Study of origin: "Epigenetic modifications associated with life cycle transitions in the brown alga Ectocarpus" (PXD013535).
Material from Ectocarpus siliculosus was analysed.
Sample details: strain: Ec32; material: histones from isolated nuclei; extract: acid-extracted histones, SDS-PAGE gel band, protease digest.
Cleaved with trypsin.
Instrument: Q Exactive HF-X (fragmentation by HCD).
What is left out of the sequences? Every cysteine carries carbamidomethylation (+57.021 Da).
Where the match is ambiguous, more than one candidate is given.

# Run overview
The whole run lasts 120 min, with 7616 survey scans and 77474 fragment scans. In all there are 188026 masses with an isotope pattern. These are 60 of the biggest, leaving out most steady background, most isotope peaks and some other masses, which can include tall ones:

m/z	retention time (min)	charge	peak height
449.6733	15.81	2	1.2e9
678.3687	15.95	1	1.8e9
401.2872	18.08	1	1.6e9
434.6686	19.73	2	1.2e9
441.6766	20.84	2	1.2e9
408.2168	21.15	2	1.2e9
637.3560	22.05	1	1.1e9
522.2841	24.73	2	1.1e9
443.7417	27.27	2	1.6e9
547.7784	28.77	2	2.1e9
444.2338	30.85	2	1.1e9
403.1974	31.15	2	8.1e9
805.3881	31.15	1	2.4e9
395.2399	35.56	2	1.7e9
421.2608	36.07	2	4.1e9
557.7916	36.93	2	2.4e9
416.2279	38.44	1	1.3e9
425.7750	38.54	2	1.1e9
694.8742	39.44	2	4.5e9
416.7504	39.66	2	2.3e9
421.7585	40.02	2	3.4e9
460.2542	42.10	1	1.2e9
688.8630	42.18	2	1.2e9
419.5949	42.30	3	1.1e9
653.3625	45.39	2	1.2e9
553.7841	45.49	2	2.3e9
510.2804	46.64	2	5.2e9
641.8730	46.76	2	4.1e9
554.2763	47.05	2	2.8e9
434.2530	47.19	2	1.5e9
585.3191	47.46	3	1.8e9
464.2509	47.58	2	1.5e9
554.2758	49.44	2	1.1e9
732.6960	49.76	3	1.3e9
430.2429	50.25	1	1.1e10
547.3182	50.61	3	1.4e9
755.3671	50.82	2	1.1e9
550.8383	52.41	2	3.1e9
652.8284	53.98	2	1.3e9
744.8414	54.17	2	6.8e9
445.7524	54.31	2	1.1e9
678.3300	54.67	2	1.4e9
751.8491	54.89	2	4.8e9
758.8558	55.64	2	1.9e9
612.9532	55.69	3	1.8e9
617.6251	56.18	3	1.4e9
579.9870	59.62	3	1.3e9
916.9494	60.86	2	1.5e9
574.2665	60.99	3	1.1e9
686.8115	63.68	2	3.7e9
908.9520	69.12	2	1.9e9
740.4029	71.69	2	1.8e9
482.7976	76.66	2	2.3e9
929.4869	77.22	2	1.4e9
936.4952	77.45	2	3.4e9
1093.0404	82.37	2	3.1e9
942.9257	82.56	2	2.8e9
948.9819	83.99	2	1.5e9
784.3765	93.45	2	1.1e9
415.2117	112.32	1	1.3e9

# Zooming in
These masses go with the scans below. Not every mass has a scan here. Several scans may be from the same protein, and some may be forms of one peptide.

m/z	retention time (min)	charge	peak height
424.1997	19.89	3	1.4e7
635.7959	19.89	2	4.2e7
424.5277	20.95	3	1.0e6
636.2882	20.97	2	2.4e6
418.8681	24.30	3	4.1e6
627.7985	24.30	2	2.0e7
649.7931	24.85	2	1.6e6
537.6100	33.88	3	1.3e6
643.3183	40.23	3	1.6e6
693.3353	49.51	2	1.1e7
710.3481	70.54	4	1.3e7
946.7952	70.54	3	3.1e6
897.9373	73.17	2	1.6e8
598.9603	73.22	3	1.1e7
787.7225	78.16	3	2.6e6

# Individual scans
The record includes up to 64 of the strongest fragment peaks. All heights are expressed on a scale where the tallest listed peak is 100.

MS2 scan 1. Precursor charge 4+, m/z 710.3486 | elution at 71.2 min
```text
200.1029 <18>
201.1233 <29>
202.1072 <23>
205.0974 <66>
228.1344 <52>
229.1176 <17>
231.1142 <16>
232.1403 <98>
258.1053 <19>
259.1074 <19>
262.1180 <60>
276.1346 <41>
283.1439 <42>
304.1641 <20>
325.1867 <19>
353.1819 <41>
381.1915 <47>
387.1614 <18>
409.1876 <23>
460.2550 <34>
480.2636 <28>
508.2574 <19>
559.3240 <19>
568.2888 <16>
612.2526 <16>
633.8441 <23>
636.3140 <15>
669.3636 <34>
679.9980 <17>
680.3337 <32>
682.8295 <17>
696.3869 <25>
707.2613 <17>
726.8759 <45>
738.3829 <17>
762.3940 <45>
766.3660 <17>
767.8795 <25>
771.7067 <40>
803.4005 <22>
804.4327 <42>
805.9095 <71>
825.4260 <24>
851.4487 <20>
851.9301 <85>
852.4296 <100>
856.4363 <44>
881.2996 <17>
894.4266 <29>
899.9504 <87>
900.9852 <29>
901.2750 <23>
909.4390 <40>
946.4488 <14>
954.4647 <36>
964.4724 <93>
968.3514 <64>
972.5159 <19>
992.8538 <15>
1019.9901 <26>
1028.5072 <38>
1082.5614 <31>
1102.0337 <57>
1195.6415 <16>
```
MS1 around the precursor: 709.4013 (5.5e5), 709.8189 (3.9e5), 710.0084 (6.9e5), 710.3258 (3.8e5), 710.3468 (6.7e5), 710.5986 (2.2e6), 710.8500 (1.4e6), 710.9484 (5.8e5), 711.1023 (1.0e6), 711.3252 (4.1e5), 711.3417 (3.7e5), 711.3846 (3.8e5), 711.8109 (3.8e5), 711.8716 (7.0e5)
Top hit: GFGFVQFQESTSADAALKEEHVIDGR, near certain, 99%
Source protein: RNA-binding protein, putative (Esi_0208_0011, D7FQT7)
Assignments: internal-ID-CO 201.1233; b2 205.0974; internal-VQ 228.1344; internal-ID 229.1176; y2 232.1403; b3 262.1180; internal-QF 276.1346; internal-GFV 304.1641; a4 381.1915; b4 409.1876; y4 460.2550; a5 480.2636; b5 508.2574; y5 559.3240; y11++ 633.8441; b6 636.3140; y12++ 669.3636; y13++ 726.8759; y14++ 762.3940; y15++ 805.9095; y7 825.4260; y16++ 856.4363; y17++ 899.9504; y8 954.4647; y18++ 964.4724; y19-NH3++ 1019.9901; y19++ 1028.5072; y9 1082.5614; y20++ 1102.0337; y10 1195.6415

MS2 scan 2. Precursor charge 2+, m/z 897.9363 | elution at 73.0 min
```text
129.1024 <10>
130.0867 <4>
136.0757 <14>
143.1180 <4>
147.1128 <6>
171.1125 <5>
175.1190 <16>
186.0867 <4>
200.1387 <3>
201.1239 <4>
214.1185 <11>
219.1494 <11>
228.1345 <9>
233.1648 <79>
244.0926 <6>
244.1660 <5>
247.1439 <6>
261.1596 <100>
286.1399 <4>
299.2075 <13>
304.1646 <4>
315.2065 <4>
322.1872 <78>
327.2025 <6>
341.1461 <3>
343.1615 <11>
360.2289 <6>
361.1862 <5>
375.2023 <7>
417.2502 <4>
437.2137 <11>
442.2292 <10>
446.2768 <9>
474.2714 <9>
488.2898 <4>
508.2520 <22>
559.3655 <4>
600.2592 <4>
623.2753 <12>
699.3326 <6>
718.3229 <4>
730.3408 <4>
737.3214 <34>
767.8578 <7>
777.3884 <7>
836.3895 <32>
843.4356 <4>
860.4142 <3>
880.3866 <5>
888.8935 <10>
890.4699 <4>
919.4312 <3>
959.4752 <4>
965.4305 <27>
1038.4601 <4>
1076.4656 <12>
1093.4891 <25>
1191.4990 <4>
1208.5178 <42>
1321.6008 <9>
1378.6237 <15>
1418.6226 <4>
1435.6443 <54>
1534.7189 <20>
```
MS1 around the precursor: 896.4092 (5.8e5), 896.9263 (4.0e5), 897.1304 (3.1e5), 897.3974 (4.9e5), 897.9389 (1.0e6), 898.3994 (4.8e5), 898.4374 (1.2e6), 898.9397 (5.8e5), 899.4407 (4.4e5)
Top hit: IFVGGLDQEVNDADFR, near certain, 99%
Source protein: RNA-binding protein, putative (Esi_0208_0011, D7FQT7)
Assignments: internal-GL-CO 143.1180; internal-GL 171.1125; y1 175.1190; internal-VN 214.1185; internal-FV-CO 219.1494; internal-GGL 228.1345; a2 233.1648; internal-DQ 244.0926; internal-FV 247.1439; b2 261.1596; internal-GLD 286.1399; internal-FVG 304.1646; y2 322.1872; internal-VGGL 327.2025; internal-EVN 343.1615; b3 360.2289; internal-FVGG 361.1862; b4 417.2502; y3 437.2137; a5 446.2768; b5 474.2714; y4 508.2520; y5 623.2753; y13++ 718.3229; y6 737.3214; y14++ 767.8578; y7 836.3895; b9 959.4752; y8 965.4305; y9-NH3 1076.4656; y9 1093.4891; y10-NH3 1191.4990; y10 1208.5178; y11 1321.6008; y12 1378.6237; y13-NH3 1418.6226; y13 1435.6443; y14 1534.7189

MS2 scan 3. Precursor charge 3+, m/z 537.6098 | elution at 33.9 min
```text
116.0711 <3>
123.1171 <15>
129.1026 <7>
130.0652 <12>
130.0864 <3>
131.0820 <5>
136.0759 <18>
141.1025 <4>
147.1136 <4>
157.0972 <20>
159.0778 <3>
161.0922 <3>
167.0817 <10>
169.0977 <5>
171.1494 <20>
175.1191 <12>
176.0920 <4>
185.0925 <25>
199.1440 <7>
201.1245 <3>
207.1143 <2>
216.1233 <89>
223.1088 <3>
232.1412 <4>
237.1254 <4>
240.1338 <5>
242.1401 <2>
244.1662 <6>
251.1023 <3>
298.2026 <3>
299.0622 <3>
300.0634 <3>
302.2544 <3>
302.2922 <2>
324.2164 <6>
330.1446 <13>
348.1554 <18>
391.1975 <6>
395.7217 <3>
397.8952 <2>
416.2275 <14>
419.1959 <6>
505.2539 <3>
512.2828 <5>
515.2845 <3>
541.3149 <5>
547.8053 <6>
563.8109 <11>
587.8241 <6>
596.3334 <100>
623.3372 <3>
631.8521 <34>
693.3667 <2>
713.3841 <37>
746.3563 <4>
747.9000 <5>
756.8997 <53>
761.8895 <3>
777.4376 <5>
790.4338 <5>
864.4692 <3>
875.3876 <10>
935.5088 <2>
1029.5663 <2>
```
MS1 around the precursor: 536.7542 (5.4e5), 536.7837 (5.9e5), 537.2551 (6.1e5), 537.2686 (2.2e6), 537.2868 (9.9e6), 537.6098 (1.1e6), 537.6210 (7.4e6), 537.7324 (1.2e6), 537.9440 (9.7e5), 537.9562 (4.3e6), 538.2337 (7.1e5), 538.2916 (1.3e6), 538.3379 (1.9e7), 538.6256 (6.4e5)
Top hit: no confident match

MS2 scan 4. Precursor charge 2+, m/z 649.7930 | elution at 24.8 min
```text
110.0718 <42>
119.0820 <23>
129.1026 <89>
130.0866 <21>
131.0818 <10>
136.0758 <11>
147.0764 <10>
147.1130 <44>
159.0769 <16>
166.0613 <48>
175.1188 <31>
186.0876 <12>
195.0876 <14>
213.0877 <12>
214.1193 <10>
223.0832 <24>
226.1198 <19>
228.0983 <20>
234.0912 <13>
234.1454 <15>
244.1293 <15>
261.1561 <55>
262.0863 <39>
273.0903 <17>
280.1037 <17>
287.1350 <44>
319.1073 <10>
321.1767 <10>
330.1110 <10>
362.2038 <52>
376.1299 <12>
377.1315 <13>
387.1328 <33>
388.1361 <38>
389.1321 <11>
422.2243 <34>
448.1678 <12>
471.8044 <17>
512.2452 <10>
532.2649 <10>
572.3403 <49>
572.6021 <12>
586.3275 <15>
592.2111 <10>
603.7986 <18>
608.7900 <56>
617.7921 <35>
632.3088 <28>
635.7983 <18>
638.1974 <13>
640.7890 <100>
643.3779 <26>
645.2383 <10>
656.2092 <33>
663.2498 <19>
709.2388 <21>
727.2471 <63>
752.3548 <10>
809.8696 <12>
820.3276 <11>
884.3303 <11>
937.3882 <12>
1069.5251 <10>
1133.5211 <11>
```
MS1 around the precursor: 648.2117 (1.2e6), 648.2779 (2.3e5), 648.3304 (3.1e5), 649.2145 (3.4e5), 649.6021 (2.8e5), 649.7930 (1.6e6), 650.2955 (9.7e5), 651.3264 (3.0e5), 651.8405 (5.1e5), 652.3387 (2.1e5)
Top hit: [Formyl]-HGGM[Oxidation]NDAPLTNK, very likely, 90%
Source protein: RNA-binding protein, putative (Esi_0208_0011, D7FQT7)
Assignments: immonium H 110.0718; y1-H2O 129.1026; y1-NH3 130.0866; y1 147.1130; b1 166.0613; a2 195.0876; b2 223.0832; internal-M[Oxidation]N-CO 234.0912; y2-NH3 244.1293; y2 261.1561; internal-M[Oxidation]N 262.0863; b3 280.1037; internal-GM[Oxidation]N 319.1073; y3 362.2038; internal-GGM[Oxidation]N 376.1299; y5 572.3403; b6-CH4SO 592.2111; parent-CH4SO++ 617.7921; b6-H2O 638.1974; parent-H2O++ 640.7890; y6 643.3779; b6 656.2092; b7-CH4SO 663.2498; b7-H2O 709.2388; b7 727.2471; b9 937.3882; y11-CH4SO 1069.5251; y11 1133.5211

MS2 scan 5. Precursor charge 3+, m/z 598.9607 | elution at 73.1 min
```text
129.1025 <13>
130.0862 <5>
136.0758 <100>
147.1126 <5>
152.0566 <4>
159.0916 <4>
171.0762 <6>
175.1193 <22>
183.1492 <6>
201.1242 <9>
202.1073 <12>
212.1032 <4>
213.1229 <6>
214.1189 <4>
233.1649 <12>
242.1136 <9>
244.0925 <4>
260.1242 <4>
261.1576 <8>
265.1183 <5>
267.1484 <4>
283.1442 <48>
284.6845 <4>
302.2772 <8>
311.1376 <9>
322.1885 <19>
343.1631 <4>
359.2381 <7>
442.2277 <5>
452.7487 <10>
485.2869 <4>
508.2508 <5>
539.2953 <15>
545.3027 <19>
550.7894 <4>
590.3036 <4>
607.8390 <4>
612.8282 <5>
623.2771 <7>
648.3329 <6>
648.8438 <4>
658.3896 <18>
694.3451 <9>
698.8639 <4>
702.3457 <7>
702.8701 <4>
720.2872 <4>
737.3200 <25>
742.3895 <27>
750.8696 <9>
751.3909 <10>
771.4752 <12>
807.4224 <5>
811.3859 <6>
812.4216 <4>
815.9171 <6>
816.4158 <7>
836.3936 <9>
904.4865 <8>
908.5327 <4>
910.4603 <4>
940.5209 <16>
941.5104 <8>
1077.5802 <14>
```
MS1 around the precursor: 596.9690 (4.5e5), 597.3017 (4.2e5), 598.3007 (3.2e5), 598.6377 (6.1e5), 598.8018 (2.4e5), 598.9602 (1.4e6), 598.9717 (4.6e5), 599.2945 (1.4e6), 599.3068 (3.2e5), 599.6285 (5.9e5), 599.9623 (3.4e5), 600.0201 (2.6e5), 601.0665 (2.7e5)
Same neutral mass as scan 2, in a different charge state and at about the same time. Shared peaks include that scan's b2, y1, y2, y4, y5, y6 and y7.
Top hit: IFVGGLDQEVNDADFR, very likely, 90%
Source protein: RNA-binding protein, putative (Esi_0208_0011, D7FQT7)
Assignments: y1 175.1193; a2 233.1649; b2 261.1576; y2 322.1885; y4 508.2508; y5 623.2771; y6-NH3 720.2872; y6 737.3200; b8-H2O 812.4216; y7 836.3936

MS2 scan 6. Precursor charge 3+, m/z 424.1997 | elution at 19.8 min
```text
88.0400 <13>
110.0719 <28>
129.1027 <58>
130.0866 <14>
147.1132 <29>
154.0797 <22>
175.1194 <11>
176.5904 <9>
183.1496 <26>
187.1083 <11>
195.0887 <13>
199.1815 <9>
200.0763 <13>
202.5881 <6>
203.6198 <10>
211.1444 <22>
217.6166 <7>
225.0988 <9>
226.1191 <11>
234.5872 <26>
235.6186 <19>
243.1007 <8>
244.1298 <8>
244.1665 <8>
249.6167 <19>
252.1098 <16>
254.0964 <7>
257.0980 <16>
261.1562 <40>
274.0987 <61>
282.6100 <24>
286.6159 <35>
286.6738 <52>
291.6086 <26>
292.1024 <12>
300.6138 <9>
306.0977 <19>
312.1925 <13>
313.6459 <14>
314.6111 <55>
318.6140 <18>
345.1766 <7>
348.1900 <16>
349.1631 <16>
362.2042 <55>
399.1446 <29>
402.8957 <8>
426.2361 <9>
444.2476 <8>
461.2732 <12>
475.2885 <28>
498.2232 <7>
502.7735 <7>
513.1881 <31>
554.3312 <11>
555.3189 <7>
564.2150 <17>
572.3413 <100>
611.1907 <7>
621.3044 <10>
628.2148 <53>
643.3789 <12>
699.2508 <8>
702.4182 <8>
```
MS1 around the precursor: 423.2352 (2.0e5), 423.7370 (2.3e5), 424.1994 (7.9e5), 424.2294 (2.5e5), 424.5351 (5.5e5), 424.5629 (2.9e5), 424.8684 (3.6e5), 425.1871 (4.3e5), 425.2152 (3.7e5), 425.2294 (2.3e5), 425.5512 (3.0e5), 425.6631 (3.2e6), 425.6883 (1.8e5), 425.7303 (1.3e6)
Relative to scan 4, the neutral mass is about 27.99 Da lighter. Shared peaks include scan 4's y1, y2, y3, y5 and y6. Shifted by that mass: that scan's b2 to 195.0887, b3 to 252.1098, b6 to 628.2148, b7 to 699.2508.
Top hit: HGGM[Oxidation]NDAPLTNK, near certain, 99%
Source protein: RNA-binding protein, putative (Esi_0208_0011, D7FQT7)
Assignments: immonium D 88.0400; immonium H 110.0719; y1-H2O 129.1027; y1-NH3 130.0866; y1 147.1132; internal-PL-CO 183.1496; b2 195.0887; b4++ 200.0763; internal-PL 211.1444; y2-NH3 244.1298; b3 252.1098; b5++ 257.0980; y2 261.1562; y5++ 286.6738; b6-NH3++ 306.0977; internal-PLT 312.1925; b6++ 314.6111; y3-NH3 345.1766; y3 362.2042; b4 399.1446; internal-PLTN 426.2361; y4 475.2885; b5 513.1881; y5-H2O 554.3312; y5-NH3 555.3189; b6-CH4SO 564.2150; y5 572.3413; b6-NH3 611.1907; b6 628.2148; y6 643.3789; b7 699.2508
Further peaks fit a co-eluting peptide: RM[Oxidation]GHAGAIISGGK, 3+, precursor 424.23. Ions: y4 348.1900; y5 461.2732; b4 498.2232; y8 702.4182

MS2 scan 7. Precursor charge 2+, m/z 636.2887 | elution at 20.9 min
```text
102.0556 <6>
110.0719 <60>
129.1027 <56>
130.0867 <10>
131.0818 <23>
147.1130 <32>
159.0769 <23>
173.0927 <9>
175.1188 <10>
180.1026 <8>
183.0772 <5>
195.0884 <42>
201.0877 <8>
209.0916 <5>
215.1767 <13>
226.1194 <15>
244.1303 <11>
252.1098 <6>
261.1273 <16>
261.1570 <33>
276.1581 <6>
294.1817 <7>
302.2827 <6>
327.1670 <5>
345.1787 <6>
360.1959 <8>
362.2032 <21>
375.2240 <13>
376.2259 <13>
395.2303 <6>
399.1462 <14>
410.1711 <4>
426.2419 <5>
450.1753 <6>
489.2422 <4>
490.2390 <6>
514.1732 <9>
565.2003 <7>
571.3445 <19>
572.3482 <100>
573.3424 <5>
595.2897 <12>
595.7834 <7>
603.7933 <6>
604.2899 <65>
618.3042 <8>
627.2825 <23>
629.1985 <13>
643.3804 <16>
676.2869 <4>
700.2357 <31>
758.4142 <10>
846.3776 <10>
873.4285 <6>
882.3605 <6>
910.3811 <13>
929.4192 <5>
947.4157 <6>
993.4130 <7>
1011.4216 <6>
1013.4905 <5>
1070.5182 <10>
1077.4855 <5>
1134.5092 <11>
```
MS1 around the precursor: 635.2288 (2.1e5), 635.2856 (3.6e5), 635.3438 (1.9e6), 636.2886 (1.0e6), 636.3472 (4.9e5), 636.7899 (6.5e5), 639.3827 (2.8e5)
Against scan 6, the neutral mass is about 0.99 Da heavier. The peaks in common include scan 6's b2, b3, b4, y1, y2, y3, y5 and y6. Shifted by that mass: that scan's b5 to 514.1732, b6 to 629.1985, b7 to 700.2357.
Top hit: HGGM[Oxidation]N[Deamidated]DAPLTNK, near certain, 99%
Source protein: RNA-binding protein, putative (Esi_0208_0011, D7FQT7)
Assignments: immonium H 110.0719; y1-H2O 129.1027; y1-NH3 130.0867; y1 147.1130; b2 195.0884; y2-NH3 244.1303; b3 252.1098; y2 261.1570; y3-NH3 345.1787; y3 362.2032; b4 399.1462; b5-CH4SO 450.1753; b5 514.1732; b6-CH4SO 565.2003; y5 572.3482; parent-CH4SO++ 604.2899; parent-H2O++ 627.2825; b6 629.1985; y6 643.3804; b7 700.2357; y7 758.4142; b9-CH4SO 846.3776; y8 873.4285; b9 910.3811; b10-H2O 993.4130; b10 1011.4216; y10-CH4SO 1013.4905; y11-CH4SO 1070.5182; y10 1077.4855; y11 1134.5092

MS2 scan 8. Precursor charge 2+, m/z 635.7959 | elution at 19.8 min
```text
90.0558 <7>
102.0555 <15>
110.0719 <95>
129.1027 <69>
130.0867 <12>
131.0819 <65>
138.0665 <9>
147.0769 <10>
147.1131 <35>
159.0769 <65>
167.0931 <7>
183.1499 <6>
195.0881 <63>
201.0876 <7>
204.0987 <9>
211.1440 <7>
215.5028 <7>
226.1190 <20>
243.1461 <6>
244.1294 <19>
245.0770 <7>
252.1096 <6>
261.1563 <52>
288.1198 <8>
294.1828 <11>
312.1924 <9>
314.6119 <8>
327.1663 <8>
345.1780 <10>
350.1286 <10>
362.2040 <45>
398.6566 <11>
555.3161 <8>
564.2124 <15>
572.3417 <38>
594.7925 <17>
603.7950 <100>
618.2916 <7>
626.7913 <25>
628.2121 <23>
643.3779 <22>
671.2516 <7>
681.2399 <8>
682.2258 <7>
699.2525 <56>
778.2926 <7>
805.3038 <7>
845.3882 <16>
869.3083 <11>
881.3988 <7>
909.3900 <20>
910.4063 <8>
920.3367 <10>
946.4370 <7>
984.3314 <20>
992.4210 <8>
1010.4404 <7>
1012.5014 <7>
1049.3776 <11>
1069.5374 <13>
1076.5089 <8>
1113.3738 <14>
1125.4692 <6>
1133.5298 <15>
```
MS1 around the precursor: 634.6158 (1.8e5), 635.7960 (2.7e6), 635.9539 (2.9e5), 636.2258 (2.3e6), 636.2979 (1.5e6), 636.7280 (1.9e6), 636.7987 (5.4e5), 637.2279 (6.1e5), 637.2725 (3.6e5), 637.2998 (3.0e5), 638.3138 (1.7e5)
The same neutral mass as scan 6, in a different charge state and at about the same time. Recurring here: that scan's b6, b6++, b7, y1, y2, y3, y5 and y6.
Top hit: HGGM[Oxidation]NDAPLTNK, near certain, 99%
Source protein: RNA-binding protein, putative (Esi_0208_0011, D7FQT7)
Assignments: immonium H 110.0719; y1-H2O 129.1027; y1-NH3 130.0867; y1 147.1131; a2 167.0931; internal-PL-CO 183.1499; b2 195.0881; internal-PL 211.1440; y2-H2O 243.1461; y2-NH3 244.1294; b3 252.1096; y2 261.1563; internal-PLT-H2O 294.1828; internal-PLT 312.1924; b6++ 314.6119; y3-NH3 345.1780; b7++ 350.1286; y3 362.2040; b8++ 398.6566; y5-NH3 555.3161; y5 572.3417; parent-CH4SO++ 603.7950; parent-H2O++ 626.7913; b6 628.2121; y6 643.3779; b7-H2O 681.2399; b7-NH3 682.2258; b7 699.2525; b8-H2O 778.2926; b9-CH4SO 845.3882; a9 881.3988; b9 909.3900; b10-CH4SO 946.4370; b10-H2O 992.4210; b10 1010.4404; y10-CH4SO 1012.5014; y10 1076.5089; y11 1133.5298

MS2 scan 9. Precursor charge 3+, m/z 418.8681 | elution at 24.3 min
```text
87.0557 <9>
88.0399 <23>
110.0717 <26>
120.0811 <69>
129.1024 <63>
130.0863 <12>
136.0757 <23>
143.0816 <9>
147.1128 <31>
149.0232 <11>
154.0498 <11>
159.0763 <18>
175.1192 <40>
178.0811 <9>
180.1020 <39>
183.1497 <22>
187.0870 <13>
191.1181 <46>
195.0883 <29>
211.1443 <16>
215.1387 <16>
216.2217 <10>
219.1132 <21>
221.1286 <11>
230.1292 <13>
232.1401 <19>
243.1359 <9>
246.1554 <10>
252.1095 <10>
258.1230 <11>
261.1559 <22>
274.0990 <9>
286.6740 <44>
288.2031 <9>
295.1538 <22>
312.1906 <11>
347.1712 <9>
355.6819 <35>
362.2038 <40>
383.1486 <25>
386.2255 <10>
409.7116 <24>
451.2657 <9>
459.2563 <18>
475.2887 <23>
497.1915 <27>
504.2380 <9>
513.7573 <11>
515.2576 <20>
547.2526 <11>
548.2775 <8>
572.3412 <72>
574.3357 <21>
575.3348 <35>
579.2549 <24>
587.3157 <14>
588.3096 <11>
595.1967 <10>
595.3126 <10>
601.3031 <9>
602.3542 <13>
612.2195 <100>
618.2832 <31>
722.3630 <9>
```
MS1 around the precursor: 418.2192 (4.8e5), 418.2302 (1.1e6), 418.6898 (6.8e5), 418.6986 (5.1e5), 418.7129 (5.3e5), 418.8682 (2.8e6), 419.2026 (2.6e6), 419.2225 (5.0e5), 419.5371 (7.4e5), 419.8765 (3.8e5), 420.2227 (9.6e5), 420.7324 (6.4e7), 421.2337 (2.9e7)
Relative to scan 8, the neutral mass is about 15.99 Da lighter. The peaks in common include scan 8's b2, b3, y1, y2, y3 and y5. Shifted by that mass: that scan's b6 to 612.2195.
Top hit: HGGMNDAPLTNK, near certain, 99%
Source protein: RNA-binding protein, putative (Esi_0208_0011, D7FQT7)
Assignments: immonium N 87.0557; immonium D 88.0399; immonium H 110.0717; y1-H2O 129.1024; y1-NH3 130.0863; y1 147.1128; b2 195.0883; b3 252.1095; y2 261.1559; y5++ 286.6740; internal-PLT 312.1906; y3 362.2038; b4 383.1486; y4 475.2887; b5 497.1915; y5 572.3412; b6-NH3 595.1967; b6 612.2195

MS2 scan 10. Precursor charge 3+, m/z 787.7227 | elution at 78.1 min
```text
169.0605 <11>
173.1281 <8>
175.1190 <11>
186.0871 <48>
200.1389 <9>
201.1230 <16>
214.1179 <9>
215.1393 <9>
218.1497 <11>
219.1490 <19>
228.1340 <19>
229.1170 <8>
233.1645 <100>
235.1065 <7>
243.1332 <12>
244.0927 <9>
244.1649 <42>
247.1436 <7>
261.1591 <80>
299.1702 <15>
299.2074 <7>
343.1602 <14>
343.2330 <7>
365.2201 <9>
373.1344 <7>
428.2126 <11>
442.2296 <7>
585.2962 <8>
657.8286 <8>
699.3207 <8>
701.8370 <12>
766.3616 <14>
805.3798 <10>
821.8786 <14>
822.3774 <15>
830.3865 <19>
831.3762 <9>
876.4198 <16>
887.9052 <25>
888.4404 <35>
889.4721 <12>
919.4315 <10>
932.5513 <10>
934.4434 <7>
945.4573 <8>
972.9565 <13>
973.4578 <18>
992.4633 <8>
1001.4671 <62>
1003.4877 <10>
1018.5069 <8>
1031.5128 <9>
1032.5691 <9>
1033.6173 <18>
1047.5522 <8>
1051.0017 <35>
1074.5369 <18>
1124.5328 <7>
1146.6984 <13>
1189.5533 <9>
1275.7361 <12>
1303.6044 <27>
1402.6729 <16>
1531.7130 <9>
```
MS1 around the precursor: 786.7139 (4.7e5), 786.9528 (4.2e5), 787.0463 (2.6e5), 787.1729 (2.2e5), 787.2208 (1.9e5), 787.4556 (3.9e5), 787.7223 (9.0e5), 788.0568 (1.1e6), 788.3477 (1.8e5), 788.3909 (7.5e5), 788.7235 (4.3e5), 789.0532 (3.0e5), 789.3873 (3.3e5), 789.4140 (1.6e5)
Compared with scan 5, the neutral mass is about 566.29 Da heavier. Shared peaks include scan 5's b2. Shifted by that mass: that scan's y4 to 1074.5369 (y9 here), y5 to 1189.5533 (y10 here), y6 to 1303.6044 (y11 here), y7 to 1402.6729 (y12 here).
Top hit: IFVGGLDQEVNDADFRGYFAK, near certain, 99%
Source protein: RNA-binding protein, putative (Esi_0208_0011, D7FQT7)
Assignments: y2-H2O 200.1389; y2-NH3 201.1230; internal-VN 214.1179; y2 218.1497; internal-FV-CO 219.1490; internal-GGL 228.1340; internal-LD 229.1170; a2 233.1645; internal-DQ 244.0927; internal-FV 247.1436; b2 261.1591; internal-EVN 343.1602; y3 365.2201; internal-DQE 373.1344; y5 585.2962; y12++ 701.8370; y13++ 766.3616; y14-NH3++ 821.8786; y14-NH3++ isotope 822.3774; y14++ 830.3865; y15++ 887.9052; y17++ 972.9565; y17++ isotope 973.4578; y18-H2O++ 992.4633; y18++ 1001.4671; y8 1003.4877; y19++ 1051.0017; y9 1074.5369; y20++ 1124.5328; y10 1189.5533; y11 1303.6044; y12 1402.6729; y13 1531.7130

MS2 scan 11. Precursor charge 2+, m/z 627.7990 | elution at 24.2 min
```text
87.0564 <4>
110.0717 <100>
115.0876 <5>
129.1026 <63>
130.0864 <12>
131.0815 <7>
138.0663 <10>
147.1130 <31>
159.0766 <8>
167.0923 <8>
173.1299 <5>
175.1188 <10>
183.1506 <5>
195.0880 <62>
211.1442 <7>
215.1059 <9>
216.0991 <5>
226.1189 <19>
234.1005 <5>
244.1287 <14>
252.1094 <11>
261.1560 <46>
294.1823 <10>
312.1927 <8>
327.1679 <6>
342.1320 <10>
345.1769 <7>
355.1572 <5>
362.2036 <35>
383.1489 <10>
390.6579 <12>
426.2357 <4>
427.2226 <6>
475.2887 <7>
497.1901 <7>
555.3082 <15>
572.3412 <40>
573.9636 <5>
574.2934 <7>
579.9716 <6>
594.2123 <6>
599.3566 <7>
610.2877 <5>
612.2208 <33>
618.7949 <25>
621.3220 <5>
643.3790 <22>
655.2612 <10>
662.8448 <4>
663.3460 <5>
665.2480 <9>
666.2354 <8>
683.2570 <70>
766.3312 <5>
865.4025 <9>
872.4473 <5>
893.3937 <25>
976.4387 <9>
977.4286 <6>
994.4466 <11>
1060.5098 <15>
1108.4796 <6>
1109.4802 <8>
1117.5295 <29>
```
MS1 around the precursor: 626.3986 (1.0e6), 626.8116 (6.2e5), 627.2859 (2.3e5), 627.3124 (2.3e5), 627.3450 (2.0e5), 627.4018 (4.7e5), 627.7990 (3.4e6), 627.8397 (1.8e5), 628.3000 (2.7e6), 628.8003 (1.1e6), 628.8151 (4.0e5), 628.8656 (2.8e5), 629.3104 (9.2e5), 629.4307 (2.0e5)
The same neutral mass as scan 9, at another charge and at about the same time. Recurring here: scan 9's b4, b5, b6, y1, y2, y3, y4 and y5.
Top hit: HGGMNDAPLTNK, near certain, 99%
Source protein: RNA-binding protein, putative (Esi_0208_0011, D7FQT7)
Assignments: immonium N 87.0564; immonium H 110.0717; y1-H2O 129.1026; y1-NH3 130.0864; y1 147.1130; a2 167.0923; internal-PL-CO 183.1506; b2 195.0880; internal-PL 211.1442; internal-TN 216.0991; b3-H2O 234.1005; y2-NH3 244.1287; b3 252.1094; y2 261.1560; internal-PLT-H2O 294.1823; internal-PLT 312.1927; b7++ 342.1320; y3-NH3 345.1769; a4 355.1572; y3 362.2036; b4 383.1489; b8++ 390.6579; internal-PLTN 426.2357; y4 475.2887; b5 497.1901; y5-NH3 555.3082; y5 572.3412; b6-H2O 594.2123; b6 612.2208; parent-H2O++ 618.7949; y6 643.3790; a7 655.2612; b7-H2O 665.2480; b7-NH3 666.2354; b7 683.2570; a9 865.4025; y8 872.4473; b9 893.3937; b10-H2O 976.4387; b10 994.4466; y10 1060.5098; b11 1108.4796; y11 1117.5295

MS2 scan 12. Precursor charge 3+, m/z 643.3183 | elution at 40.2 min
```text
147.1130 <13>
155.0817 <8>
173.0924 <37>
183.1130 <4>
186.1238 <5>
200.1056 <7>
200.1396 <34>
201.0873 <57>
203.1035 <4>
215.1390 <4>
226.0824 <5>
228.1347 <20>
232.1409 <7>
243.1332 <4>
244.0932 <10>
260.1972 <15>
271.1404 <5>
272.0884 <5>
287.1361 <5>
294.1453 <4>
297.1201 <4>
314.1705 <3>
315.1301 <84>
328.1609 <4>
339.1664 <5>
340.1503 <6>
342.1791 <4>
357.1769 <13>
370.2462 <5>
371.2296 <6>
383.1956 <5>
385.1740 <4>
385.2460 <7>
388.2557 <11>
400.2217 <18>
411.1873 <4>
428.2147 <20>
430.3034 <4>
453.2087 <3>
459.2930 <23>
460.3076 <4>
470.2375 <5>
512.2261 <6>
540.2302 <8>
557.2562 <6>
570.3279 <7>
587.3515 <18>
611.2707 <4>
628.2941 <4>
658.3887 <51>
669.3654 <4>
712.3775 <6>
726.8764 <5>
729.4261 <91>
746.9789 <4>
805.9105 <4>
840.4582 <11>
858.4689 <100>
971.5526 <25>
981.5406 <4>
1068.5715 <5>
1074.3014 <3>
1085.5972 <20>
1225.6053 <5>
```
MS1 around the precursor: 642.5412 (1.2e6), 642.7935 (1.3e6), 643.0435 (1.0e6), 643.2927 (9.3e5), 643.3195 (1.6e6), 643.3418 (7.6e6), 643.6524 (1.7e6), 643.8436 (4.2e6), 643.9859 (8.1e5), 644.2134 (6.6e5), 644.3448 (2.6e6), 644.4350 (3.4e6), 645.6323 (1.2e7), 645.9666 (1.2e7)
Top hit: ESTSADAALKEEHVIDGR, toss-up, 40%
Source protein: RNA-binding protein, putative (Esi_0208_0011, D7FQT7), if the peptide is right
Assignments: y2 232.1409; y12++ 669.3654; y13++ 726.8764; y15++ 805.9105

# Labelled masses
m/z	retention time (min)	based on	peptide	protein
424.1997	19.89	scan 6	HGGM[Oxidation]NDAPLTNK	RNA-binding protein, putative (D7FQT7)
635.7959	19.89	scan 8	HGGM[Oxidation]NDAPLTNK	RNA-binding protein, putative (D7FQT7)
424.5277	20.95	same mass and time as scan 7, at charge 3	HGGM[Oxidation]N[Deamidated]DAPLTNK	RNA-binding protein, putative (D7FQT7)
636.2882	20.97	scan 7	HGGM[Oxidation]N[Deamidated]DAPLTNK	RNA-binding protein, putative (D7FQT7)
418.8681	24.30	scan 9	HGGMNDAPLTNK	RNA-binding protein, putative (D7FQT7)
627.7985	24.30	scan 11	HGGMNDAPLTNK	RNA-binding protein, putative (D7FQT7)
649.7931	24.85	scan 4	[Formyl]-HGGM[Oxidation]NDAPLTNK	RNA-binding protein, putative (D7FQT7)
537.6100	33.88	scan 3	unlabelled	-
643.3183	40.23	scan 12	ESTSADAALKEEHVIDGR (only a guess)	RNA-binding protein, putative (D7FQT7), if the peptide is right
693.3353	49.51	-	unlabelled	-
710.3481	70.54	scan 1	GFGFVQFQESTSADAALKEEHVIDGR	RNA-binding protein, putative (D7FQT7)
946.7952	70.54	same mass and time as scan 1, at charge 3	GFGFVQFQESTSADAALKEEHVIDGR	RNA-binding protein, putative (D7FQT7)
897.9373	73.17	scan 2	IFVGGLDQEVNDADFR	RNA-binding protein, putative (D7FQT7)
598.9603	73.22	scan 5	IFVGGLDQEVNDADFR	RNA-binding protein, putative (D7FQT7)
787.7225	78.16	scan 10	IFVGGLDQEVNDADFRGYFAK	RNA-binding protein, putative (D7FQT7)

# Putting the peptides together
- Scans 1, 2, 4, 5, 6, 7, 8, 9, 10 and 11: 4 peptides of RNA-binding protein, putative (Esi_0208_0011, D7FQT7). These scans cover residues 103-128 and 165-197 of its 462 residues. Scan 12 may belong here too.